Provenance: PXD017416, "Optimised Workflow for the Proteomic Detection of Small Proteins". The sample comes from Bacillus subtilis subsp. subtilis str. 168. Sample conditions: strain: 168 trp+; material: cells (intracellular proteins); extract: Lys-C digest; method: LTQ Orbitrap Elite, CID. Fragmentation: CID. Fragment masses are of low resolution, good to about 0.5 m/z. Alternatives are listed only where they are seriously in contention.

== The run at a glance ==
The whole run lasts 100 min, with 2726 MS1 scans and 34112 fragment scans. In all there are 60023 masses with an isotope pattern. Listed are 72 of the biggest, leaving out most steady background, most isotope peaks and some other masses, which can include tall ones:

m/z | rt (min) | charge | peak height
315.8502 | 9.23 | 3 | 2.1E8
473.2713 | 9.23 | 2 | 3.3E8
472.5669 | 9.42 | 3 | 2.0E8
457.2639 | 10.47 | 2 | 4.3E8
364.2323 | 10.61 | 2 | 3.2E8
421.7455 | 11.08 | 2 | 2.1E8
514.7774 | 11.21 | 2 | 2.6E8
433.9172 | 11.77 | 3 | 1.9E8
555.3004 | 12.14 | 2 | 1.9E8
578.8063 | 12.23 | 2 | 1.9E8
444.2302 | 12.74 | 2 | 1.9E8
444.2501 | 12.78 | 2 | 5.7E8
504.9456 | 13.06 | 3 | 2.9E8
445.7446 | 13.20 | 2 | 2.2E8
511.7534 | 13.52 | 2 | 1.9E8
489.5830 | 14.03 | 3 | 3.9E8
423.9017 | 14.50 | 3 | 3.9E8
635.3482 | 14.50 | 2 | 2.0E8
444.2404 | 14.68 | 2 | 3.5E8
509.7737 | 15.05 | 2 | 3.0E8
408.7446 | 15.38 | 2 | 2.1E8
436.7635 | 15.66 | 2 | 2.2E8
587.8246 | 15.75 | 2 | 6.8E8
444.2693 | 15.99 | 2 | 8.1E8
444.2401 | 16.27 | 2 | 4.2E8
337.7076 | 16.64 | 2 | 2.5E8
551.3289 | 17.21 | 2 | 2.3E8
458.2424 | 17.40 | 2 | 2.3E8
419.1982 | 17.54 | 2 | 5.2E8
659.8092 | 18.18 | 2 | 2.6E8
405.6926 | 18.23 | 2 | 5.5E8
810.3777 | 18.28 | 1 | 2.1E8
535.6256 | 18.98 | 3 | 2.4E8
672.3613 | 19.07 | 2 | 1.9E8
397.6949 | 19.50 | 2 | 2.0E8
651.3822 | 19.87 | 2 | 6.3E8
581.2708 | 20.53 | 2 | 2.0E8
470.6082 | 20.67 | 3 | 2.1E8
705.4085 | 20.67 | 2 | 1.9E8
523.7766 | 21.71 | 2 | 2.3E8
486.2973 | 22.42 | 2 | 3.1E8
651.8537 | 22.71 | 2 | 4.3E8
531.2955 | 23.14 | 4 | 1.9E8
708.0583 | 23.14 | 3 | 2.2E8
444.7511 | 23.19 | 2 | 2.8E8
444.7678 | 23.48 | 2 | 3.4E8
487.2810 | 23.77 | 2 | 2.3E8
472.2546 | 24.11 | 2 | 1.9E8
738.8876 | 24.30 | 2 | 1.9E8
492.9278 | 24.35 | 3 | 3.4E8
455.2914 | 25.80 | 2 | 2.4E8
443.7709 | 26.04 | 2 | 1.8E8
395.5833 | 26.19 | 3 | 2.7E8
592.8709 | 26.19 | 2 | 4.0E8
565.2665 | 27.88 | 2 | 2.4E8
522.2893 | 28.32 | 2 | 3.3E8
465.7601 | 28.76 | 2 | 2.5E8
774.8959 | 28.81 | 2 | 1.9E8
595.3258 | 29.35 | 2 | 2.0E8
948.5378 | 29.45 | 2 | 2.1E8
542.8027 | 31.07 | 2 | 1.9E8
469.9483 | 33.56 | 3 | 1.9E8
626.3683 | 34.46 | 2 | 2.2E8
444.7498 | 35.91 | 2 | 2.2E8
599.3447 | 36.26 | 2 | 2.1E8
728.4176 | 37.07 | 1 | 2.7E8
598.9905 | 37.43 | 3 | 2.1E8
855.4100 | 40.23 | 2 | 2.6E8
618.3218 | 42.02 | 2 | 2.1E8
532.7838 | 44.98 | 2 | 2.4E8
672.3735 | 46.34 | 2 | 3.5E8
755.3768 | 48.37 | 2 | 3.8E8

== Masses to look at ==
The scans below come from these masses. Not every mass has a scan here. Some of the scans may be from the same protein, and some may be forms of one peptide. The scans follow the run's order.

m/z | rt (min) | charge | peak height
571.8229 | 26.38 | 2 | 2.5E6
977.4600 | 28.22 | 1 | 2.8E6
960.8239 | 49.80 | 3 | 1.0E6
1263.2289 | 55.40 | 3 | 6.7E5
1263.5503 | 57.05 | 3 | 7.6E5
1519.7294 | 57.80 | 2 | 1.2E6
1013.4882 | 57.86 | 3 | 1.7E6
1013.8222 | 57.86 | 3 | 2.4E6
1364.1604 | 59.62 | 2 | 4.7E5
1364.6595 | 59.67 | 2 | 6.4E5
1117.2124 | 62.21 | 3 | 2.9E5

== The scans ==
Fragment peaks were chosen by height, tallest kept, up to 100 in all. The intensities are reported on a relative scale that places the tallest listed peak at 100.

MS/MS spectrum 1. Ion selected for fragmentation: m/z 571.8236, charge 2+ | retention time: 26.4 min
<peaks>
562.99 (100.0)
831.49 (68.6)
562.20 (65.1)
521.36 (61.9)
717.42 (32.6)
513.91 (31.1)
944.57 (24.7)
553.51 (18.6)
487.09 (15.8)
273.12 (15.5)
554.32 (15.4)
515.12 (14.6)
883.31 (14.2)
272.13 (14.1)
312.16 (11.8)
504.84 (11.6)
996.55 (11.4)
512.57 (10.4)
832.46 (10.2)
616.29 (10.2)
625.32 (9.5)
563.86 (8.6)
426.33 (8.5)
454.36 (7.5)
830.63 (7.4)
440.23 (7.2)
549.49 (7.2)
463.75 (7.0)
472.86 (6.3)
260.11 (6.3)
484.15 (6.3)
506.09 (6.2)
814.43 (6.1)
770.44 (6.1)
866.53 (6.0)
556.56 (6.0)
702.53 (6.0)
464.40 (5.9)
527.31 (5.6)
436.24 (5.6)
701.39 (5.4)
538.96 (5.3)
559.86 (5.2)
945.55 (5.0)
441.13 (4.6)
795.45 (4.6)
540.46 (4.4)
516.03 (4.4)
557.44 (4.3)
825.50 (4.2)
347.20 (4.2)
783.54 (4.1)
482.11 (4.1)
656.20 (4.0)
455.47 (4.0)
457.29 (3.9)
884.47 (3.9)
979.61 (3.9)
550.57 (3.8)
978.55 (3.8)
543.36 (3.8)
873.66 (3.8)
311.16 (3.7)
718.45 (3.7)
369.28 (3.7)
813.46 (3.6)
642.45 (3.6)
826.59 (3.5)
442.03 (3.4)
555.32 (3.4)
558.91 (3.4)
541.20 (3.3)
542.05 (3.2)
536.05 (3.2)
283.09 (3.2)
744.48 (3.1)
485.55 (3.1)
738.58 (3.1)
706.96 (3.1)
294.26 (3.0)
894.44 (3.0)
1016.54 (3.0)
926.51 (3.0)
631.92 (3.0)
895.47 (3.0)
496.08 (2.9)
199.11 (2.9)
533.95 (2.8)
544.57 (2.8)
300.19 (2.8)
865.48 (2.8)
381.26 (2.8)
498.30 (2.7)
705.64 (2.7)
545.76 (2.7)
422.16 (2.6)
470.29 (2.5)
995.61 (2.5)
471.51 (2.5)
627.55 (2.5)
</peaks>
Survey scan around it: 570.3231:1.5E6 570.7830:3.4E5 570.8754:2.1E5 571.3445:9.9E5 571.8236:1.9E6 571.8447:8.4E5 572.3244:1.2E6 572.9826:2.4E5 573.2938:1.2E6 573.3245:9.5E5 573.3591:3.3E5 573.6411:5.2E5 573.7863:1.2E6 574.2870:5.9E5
Peak labels:
- 260.11: y2 +IK
- 616.29: y5 +ENI
- 717.42: y6 +T
- 831.49: y7 +N
- 944.57: y8 +I
- 521.36: y9(2+) +P
- 199.11: b2 +TP
- 312.16: b3 +I
- 426.33: b4 +N
- 527.31: b5 +T
- 770.44: b7 +EN
- 996.55: b9 +II
- 470.29: y4-NH3
- 813.46: y7-H2O
- 814.43: y7-NH3
- 926.51: y8-H2O
- 294.26: b3-H2O
- 865.48: b8-H2O
- 866.53: b8-NH3
- 978.55: b9-H2O
- 979.61: b9-NH3
- 562.99: p-H2O(2+)
- 718.45: y6+i
- 832.46: y7+i
- 945.55: y8+i
Assignment: TPINTENIIK (prob. 99%)

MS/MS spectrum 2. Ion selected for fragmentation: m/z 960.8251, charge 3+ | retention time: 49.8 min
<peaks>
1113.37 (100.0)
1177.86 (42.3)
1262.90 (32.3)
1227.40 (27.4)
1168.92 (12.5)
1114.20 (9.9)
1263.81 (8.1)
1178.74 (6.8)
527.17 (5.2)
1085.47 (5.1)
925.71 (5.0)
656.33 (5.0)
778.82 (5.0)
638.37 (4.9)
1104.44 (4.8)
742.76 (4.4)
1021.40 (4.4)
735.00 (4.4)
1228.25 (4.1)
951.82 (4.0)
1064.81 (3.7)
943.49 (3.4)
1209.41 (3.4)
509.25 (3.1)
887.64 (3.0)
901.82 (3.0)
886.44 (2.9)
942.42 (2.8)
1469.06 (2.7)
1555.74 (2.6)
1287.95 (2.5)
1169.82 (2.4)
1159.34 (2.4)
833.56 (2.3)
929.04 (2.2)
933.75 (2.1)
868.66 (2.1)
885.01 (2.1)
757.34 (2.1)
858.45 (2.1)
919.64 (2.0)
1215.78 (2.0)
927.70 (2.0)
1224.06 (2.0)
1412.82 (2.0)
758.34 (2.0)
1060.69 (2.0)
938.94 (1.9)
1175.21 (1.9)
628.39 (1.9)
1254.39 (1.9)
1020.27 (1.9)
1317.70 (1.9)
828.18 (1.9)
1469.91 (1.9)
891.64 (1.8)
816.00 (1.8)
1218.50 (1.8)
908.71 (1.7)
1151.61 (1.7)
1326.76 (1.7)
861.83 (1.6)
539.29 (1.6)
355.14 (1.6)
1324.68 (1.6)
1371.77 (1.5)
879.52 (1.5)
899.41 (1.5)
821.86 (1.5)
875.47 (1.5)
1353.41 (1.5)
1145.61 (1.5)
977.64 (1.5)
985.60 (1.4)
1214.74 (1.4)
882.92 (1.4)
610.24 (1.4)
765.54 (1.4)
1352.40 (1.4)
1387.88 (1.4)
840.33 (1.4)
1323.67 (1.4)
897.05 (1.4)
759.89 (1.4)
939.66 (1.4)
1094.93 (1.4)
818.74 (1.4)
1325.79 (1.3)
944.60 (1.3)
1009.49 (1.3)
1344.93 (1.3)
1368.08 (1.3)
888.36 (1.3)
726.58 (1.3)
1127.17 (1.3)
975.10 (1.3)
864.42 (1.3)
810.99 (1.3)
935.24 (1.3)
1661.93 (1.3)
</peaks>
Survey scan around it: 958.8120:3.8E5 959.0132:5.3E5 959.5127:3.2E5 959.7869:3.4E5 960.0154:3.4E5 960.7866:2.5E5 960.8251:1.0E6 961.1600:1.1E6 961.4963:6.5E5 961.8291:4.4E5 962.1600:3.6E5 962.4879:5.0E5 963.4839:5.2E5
Peak labels:
- 886.44: y7
- 735.00: y13(2+)
- 1555.74: y14 +S
- 1177.86: y22(2+)
- 1227.40: y23(2+) +V
- 1262.90: y24(2+) +A
- 527.17: b6
- 656.33: b7 +E
- 509.25: b6-H2O
- 1085.47: a12
- 1113.37: b12 or y21(2+)
- 1168.92: y22-H2O(2+) or y22-NH3(2+)
Assignment: GEGIAVEPSSGEIVSPAEGEVIQIFHTK (prob. 99%)

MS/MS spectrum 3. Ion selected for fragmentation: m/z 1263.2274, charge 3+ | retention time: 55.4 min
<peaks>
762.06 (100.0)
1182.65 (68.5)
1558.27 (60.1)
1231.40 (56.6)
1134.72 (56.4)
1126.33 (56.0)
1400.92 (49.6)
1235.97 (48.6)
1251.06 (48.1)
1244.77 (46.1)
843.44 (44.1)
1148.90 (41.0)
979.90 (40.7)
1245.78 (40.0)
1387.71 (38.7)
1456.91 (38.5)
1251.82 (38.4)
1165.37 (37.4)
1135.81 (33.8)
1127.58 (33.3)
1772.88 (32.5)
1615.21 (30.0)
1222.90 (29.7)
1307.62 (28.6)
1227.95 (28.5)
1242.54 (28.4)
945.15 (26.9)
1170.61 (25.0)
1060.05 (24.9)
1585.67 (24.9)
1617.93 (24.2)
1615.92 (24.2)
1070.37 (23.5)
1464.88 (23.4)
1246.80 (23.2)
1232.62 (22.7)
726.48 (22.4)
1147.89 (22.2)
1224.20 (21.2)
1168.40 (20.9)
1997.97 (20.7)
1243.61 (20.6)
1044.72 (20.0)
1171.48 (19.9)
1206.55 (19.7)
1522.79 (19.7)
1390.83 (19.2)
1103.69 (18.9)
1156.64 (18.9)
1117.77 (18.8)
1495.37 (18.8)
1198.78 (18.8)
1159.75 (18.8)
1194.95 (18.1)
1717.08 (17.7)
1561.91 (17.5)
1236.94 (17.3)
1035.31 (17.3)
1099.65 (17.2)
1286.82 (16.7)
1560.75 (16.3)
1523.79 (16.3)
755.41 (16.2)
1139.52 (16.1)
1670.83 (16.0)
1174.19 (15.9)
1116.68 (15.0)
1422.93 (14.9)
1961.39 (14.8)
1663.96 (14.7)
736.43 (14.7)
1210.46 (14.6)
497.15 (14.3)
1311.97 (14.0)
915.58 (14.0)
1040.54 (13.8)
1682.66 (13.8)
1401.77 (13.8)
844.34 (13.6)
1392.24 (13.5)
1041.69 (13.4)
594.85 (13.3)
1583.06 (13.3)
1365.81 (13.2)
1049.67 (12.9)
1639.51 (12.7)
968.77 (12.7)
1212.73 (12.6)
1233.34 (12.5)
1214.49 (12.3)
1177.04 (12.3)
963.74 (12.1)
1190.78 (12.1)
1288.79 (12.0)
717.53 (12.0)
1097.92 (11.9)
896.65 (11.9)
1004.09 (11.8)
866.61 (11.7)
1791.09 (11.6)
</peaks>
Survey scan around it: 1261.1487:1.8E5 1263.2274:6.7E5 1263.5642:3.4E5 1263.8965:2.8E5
Peak labels:
- 1126.33: y10
- 1522.79: y14
- 762.06: y14(2+)
- 843.44: y15(2+) +Y
- 979.90: y18(2+) +TTA
- 1044.72: y19(2+) +E
- 1165.37: y21(2+) +QL
- 1222.90: y22(2+) +D
- 1251.06: y23(2+) +G
- 1307.62: y24(2+) +I
- 1400.92: y25(2+) +W
- 1464.88: y26(2+) +Q
- 1615.21: y29(2+) +DGE
- 1772.88: y31(2+) +WE
- 1182.65: y31(3+)
- 1682.66: b14-NH3
- 1523.79: y14+i
Assignment: EIWEDGEQWIGDQLETTAYPNGKPDLSEGEQHD picked at isotope +1 (prob. 80%); EIWEDGEQ(+0.98)WIGDQLETTAYPNGKPDLSEGEQHD (prob. 10%)
The 1 Da shift has two readings: isotope or deamidation.

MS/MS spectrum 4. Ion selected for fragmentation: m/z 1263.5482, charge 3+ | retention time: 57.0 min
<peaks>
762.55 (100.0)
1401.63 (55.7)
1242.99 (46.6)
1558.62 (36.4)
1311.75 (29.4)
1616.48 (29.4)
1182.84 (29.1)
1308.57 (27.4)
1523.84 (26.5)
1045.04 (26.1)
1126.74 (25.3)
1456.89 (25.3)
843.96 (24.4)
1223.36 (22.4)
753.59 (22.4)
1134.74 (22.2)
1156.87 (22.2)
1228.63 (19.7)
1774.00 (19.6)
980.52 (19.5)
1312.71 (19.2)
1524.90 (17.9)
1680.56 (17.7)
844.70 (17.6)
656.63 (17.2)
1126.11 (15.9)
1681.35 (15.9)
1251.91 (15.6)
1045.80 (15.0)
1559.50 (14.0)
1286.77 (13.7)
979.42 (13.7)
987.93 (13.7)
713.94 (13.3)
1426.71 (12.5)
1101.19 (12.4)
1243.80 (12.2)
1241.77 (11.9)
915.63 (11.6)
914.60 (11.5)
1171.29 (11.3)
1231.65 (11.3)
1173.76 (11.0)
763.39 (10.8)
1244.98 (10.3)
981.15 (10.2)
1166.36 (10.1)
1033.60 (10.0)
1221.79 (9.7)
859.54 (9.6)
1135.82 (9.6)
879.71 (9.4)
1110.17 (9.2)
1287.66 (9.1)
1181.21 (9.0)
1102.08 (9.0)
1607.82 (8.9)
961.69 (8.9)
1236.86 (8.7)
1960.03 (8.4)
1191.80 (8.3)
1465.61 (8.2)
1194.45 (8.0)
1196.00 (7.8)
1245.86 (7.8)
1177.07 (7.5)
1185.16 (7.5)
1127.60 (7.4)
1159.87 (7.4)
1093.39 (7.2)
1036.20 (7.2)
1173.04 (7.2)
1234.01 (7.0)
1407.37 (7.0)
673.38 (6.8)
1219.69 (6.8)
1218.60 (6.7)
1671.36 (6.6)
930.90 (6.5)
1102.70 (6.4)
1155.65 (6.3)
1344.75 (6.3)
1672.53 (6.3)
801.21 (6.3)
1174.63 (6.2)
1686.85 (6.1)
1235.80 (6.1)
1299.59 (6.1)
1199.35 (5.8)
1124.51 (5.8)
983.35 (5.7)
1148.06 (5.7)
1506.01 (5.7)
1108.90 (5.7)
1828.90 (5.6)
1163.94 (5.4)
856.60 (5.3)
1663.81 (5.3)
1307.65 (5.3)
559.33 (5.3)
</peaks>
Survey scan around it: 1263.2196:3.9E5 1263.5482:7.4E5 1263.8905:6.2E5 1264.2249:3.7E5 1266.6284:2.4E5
Peak labels:
- 914.60: y8
- 1126.74: y10 +PD
- 1311.75: y12 +GK
- 656.63: y12(2+)
- 1426.71: y13 +N(+0.98)
- 713.94: y13(2+)
- 1523.84: y14 +P
- 762.55: y14(2+)
- 1686.85: y15 +Y
- 843.96: y15(2+)
- 879.71: y16(2+) +A
- 1960.03: y18 +TT
- 980.52: y18(2+)
- 1045.04: y19(2+) +E
- 1166.36: y21(2+) +Q(+0.98)L
- 1308.57: y24(2+) +IGD
- 1401.63: y25(2+) +W
- 1558.62: y28(2+) +GEQ
- 1616.48: y29(2+) +D
- 1774.00: y31(2+) +WE
- 673.38: b5
- 859.54: b7 +GE
- 1286.77: b10 +QWI
- 1036.20: y19-H2O(2+)
- 1456.89: y26-H2O(2+)
- 1155.65: b9-H2O
- 1127.60: y10+i
- 1287.66: b10+i
- 1312.71: y12+i
- 1524.90: y14+i
Assignment: EIWEDGEQWIGDQ(+0.98)LETTAYPN(+0.98)GKPDLSEGEQHD (prob. 85%)

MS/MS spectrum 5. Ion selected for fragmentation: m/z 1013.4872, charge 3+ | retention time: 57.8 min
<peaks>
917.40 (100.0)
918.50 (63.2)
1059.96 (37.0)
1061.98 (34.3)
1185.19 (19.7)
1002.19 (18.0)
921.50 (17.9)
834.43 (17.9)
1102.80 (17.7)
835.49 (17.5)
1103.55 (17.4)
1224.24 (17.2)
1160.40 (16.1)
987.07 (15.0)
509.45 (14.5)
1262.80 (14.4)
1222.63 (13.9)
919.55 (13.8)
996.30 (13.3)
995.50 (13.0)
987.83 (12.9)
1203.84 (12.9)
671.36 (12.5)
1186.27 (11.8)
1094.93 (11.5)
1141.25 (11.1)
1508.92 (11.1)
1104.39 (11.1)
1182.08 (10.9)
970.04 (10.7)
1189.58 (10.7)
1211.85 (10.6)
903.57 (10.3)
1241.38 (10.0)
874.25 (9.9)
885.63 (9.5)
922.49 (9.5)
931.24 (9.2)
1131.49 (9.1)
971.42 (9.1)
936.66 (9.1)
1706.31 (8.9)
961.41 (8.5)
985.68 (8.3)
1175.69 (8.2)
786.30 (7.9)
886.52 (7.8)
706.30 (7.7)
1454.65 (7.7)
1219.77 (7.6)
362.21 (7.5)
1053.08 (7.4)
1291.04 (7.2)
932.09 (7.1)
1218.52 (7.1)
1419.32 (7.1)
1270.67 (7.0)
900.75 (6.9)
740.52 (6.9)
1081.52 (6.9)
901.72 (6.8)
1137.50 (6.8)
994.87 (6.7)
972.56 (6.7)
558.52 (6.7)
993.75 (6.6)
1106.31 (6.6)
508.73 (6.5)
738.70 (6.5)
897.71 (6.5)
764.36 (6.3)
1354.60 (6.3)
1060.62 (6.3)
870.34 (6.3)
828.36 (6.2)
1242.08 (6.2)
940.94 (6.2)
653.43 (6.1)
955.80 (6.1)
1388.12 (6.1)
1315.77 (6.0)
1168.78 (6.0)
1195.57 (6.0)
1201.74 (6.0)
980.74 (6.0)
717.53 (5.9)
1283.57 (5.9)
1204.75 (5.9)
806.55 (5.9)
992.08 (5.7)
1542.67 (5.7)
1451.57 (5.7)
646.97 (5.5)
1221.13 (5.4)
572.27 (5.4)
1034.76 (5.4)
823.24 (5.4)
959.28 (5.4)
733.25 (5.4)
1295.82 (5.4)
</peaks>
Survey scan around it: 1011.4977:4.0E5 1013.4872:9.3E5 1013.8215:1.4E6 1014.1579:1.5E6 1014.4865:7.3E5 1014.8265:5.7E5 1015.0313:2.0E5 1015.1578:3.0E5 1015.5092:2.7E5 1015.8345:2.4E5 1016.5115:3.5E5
Peak labels:
- 362.21: y3 +SQK
- 917.40: y8
- 1131.49: y10 +DV
- 1218.52: y11 +S
- 1059.96: y20(2+)
- 1241.38: y23(2+) +IYS
- 671.36: b6
- 834.43: b7 +Y
- 921.50: b8 +S
- 1061.98: b20(2+)
- 1002.19: y19-H2O(2+)
- 1175.69: y22-H2O(2+)
- 653.43: b6-H2O
- 918.50: y8+i
- 922.49: b8+i
Assignment: VTEEVIYSPADGTVMDLSDVPDPVFSQK (prob. 90%)

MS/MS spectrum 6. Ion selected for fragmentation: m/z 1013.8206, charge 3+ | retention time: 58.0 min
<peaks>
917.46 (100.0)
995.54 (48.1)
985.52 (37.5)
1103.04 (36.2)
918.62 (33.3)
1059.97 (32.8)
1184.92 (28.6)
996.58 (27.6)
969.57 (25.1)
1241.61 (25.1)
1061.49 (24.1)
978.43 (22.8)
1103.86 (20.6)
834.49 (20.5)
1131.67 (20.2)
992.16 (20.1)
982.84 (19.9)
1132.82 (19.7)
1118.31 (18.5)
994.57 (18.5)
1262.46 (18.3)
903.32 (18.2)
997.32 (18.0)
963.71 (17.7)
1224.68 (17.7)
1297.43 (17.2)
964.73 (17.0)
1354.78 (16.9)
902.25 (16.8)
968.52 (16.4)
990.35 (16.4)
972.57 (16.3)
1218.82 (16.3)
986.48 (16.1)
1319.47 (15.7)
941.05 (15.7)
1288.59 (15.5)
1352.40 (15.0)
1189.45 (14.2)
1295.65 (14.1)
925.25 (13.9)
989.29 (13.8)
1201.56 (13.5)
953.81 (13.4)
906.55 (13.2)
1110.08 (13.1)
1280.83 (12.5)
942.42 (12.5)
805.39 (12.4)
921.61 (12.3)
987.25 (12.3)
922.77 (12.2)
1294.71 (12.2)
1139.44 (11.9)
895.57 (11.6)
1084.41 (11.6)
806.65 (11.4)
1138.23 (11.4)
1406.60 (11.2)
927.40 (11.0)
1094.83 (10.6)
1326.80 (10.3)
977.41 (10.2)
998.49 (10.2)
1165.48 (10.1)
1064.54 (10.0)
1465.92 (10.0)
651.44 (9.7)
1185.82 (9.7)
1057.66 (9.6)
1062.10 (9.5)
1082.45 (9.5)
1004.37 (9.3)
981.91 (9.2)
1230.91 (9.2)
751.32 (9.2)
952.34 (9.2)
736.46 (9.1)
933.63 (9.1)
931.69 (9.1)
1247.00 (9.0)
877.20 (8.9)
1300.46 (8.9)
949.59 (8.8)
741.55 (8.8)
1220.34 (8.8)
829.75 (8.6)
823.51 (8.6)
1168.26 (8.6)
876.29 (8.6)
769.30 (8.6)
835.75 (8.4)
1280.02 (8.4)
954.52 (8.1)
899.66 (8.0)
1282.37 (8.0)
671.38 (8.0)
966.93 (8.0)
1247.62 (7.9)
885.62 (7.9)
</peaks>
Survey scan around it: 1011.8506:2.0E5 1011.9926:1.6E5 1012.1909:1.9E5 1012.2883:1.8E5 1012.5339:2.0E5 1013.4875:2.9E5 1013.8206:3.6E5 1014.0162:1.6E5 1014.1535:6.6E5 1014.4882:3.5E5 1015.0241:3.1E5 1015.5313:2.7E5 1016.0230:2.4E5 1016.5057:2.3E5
Peak labels:
- 917.46: y8
- 1131.67: y10 +DV
- 1218.82: y11 +S
- 1059.97: y20(2+)
- 1103.04: y21(2+) +S
- 671.38: b6
- 834.49: b7 +Y
- 921.61: b8 +S
- 954.52: b18(2+)
- 1110.08: b21(2+) +DVP
- 918.62: y8+i
Assignment: VTEEVIYSPADGTVMDLSDVPDPVFSQK picked at isotope +1 (prob. 70%)

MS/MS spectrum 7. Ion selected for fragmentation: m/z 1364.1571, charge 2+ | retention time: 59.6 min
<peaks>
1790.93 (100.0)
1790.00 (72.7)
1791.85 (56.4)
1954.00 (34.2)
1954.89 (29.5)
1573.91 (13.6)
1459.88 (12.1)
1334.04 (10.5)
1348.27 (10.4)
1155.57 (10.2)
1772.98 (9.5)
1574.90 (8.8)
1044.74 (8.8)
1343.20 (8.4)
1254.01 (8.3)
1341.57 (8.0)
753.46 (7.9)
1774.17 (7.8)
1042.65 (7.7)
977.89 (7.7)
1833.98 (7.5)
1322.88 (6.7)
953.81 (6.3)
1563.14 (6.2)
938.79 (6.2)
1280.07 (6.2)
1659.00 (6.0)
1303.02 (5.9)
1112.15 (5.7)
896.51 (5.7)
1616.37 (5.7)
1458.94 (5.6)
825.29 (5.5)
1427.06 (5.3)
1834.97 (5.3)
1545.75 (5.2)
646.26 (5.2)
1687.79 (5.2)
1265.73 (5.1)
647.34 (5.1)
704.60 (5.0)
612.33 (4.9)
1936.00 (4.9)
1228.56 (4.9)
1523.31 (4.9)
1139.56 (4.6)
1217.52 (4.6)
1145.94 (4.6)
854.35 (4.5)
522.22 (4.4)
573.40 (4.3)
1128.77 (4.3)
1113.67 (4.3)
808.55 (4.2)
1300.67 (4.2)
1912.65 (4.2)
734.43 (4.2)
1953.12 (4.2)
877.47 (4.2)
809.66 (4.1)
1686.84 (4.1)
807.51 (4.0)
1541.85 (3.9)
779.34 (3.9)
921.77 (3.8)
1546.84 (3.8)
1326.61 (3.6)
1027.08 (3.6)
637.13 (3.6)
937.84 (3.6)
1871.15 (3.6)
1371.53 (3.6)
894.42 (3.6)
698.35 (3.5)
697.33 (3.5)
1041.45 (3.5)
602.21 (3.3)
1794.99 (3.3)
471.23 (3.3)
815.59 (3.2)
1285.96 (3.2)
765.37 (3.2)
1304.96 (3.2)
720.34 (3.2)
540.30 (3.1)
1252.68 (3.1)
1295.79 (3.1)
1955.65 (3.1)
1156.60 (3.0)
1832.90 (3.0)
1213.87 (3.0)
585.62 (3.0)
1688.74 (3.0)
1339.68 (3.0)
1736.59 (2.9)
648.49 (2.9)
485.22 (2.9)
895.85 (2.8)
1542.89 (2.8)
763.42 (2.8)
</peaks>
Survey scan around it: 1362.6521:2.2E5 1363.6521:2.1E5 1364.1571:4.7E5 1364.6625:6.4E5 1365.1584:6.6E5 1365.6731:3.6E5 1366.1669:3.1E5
Peak labels:
- 540.30: y4
- 1042.65: y8
- 1155.57: y9 +L
- 1458.94: y12 +SSE
- 1545.75: y13 +S
- 1790.00: y15 +PF
- 1953.12: y16 +Y
- 1832.90: b16
- 763.42: y6-H2O
- 877.47: y7-H2O
- 1772.98: y15-NH3
- 1936.00: y16-NH3
- 1252.68: b11-NH3
- 1339.68: b12-NH3
- 1156.60: y9+i
- 1546.84: y13+i
- 1774.17: y15-NH3+i
- 1790.93: y15+i
Assignment: YAGELIQYPFSSSELFNQLYETK (prob. 90%)

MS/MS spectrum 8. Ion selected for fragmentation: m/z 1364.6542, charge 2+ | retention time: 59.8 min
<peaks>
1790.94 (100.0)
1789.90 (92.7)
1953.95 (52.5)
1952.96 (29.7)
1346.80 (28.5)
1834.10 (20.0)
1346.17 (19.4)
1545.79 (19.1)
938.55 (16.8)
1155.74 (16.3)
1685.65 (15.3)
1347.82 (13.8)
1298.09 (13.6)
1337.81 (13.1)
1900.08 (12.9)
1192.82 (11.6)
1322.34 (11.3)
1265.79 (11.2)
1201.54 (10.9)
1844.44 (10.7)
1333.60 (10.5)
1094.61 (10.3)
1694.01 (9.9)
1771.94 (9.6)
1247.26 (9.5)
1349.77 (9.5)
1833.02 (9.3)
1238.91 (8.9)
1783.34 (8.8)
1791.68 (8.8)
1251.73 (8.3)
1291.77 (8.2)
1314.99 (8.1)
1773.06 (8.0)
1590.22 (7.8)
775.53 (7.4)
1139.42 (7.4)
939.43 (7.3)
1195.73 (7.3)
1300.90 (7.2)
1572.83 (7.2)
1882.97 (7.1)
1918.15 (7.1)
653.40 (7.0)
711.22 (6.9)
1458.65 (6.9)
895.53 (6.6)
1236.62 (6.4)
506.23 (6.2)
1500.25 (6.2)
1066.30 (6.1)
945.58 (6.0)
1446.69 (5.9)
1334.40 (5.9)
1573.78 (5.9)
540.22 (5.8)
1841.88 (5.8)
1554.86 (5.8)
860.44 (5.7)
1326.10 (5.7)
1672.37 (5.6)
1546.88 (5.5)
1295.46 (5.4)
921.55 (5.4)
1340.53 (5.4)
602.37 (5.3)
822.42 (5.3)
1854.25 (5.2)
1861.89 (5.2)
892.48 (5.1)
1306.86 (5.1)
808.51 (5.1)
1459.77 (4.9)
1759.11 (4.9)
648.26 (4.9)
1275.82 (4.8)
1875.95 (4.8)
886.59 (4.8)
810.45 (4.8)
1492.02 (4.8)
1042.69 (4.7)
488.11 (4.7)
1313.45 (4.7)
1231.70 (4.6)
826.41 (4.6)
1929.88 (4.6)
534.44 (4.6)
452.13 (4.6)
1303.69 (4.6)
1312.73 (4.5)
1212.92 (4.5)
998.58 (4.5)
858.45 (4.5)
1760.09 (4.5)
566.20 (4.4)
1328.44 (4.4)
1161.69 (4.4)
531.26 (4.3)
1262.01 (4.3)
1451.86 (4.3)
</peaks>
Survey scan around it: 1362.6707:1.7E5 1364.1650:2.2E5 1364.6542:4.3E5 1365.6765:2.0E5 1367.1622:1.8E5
Peak labels:
- 540.22: y4
- 653.40: y5 +L
- 895.53: y7 +NQ
- 1042.69: y8 +F
- 1155.74: y9 +L
- 1458.65: y12 +SSE
- 1545.79: y13 +S
- 1789.90: y15 +PF
- 1952.96: y16 +Y
- 1247.26: y21(2+)
- 775.53: b7
- 938.55: b8 +Y
- 1572.83: b14
- 1833.02: b16 +LF
- 1771.94: y15-H2O
- 921.55: b8-NH3
- 1251.73: b11-H2O
- 1554.86: b14-H2O
- 1929.88: b17-NH3
- 506.23: a5
- 939.43: b8+i
- 1459.77: y12+i
- 1546.88: y13+i
- 1573.78: b14+i
- 1773.06: y15-H2O+i
- 1790.94: y15+i
Assignment: YAGELIQYPFSSSELFNQLYETK picked at isotope +1 (prob. 90%)

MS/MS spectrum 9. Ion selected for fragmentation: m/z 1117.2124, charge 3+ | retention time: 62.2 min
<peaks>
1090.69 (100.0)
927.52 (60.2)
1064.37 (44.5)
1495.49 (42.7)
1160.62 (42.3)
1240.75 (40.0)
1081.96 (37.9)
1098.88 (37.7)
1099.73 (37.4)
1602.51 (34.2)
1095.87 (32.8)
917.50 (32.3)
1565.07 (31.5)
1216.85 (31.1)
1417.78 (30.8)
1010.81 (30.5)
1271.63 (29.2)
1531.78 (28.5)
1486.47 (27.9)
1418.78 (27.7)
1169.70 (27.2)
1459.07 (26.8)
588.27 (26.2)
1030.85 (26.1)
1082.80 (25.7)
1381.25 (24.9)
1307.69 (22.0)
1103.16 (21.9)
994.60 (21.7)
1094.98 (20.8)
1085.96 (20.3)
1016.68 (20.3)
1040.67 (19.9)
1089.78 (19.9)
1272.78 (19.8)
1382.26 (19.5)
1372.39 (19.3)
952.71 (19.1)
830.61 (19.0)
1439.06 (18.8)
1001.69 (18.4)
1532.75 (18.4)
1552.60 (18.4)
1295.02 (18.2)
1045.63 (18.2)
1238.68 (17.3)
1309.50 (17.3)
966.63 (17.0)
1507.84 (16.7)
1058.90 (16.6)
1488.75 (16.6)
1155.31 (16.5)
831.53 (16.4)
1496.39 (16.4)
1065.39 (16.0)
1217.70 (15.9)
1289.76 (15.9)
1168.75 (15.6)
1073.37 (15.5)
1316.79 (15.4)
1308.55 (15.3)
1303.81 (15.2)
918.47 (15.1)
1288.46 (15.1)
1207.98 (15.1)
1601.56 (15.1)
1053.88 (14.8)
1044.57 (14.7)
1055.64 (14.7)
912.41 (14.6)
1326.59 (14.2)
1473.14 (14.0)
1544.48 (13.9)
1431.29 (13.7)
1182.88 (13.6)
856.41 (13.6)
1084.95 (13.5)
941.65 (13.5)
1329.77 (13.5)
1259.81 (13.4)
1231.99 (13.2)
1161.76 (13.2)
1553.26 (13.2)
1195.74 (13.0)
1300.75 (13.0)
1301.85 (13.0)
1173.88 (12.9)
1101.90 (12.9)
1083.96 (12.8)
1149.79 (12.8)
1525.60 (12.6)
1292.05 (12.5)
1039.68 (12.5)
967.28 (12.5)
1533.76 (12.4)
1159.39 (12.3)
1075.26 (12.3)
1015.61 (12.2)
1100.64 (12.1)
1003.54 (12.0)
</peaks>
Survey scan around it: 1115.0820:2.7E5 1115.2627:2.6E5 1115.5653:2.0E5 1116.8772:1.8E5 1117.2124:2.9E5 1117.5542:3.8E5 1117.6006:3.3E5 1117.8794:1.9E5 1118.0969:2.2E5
Peak labels:
- 588.27: y5
- 830.61: y7 +LE
- 917.50: y8 +S
- 1045.63: y9 +Q
- 1160.62: y10 +D
- 1417.78: y12 +EQ
- 1488.75: y13 +A
- 1010.81: y18(2+)
- 1095.87: y20(2+) +LG
- 1173.88: y21(2+) +R
- 1003.54: b9
- 1329.77: b12 +RLG
- 966.63: b18(2+)
- 1216.85: b22(2+)
- 1316.79: b24(2+) +SL
- 1381.25: b25(2+) +E
- 1495.49: b27(2+) +DI
- 918.47: y8+i
- 1161.76: y10+i
- 1418.78: y12+i
Assignment: DLGFNTLLERLGEDSAEAEQDQSLEDINVK picked at isotope +1 (prob. 90%)

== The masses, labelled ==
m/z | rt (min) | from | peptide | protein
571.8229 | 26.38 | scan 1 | TPINTENIIK | moaE
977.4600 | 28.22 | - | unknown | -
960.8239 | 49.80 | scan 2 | GEGIAVEPSSGEIVSPAEGEVIQIFHTK | ptsA
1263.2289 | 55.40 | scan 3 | EIWEDGEQWIGDQLETTAYPNGKPDLSEGEQHD picked at isotope +1 (uncertain) | moaE
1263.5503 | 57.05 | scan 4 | EIWEDGEQWIGDQ(+0.98)LETTAYPN(+0.98)GKPDLSEGEQHD | moaE
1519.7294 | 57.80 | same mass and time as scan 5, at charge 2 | VTEEVIYSPADGTVMDLSDVPDPVFSQK | ptsA
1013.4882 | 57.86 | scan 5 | VTEEVIYSPADGTVMDLSDVPDPVFSQK | ptsA
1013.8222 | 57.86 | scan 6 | VTEEVIYSPADGTVMDLSDVPDPVFSQK picked at isotope +1 (uncertain) | ptsA, if the peptide is right
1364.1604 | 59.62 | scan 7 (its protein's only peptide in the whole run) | YAGELIQYPFSSSELFNQLYETK | nrnA (rests on one peptide)
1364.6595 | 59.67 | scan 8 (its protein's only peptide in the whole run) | YAGELIQYPFSSSELFNQLYETK picked at isotope +1 | nrnA (rests on one peptide)
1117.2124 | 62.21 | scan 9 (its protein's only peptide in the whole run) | DLGFNTLLERLGEDSAEAEQDQSLEDINVK picked at isotope +1 | polA (rests on one peptide)

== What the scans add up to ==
- Scans 1, 3 and 4: 2 peptides of Molybdopterin synthase catalytic subunit (moaE, O31705). These scans cover residues 9-18 and 125-157 of its 157 residues.
- Scans 2 and 5: 2 peptides of Phosphotransferase enzyme IIA component PtsA (ptsA, P50829). These scans cover residues 15-42 and 45-72 of its 168 residues. Scan 6 may belong here too.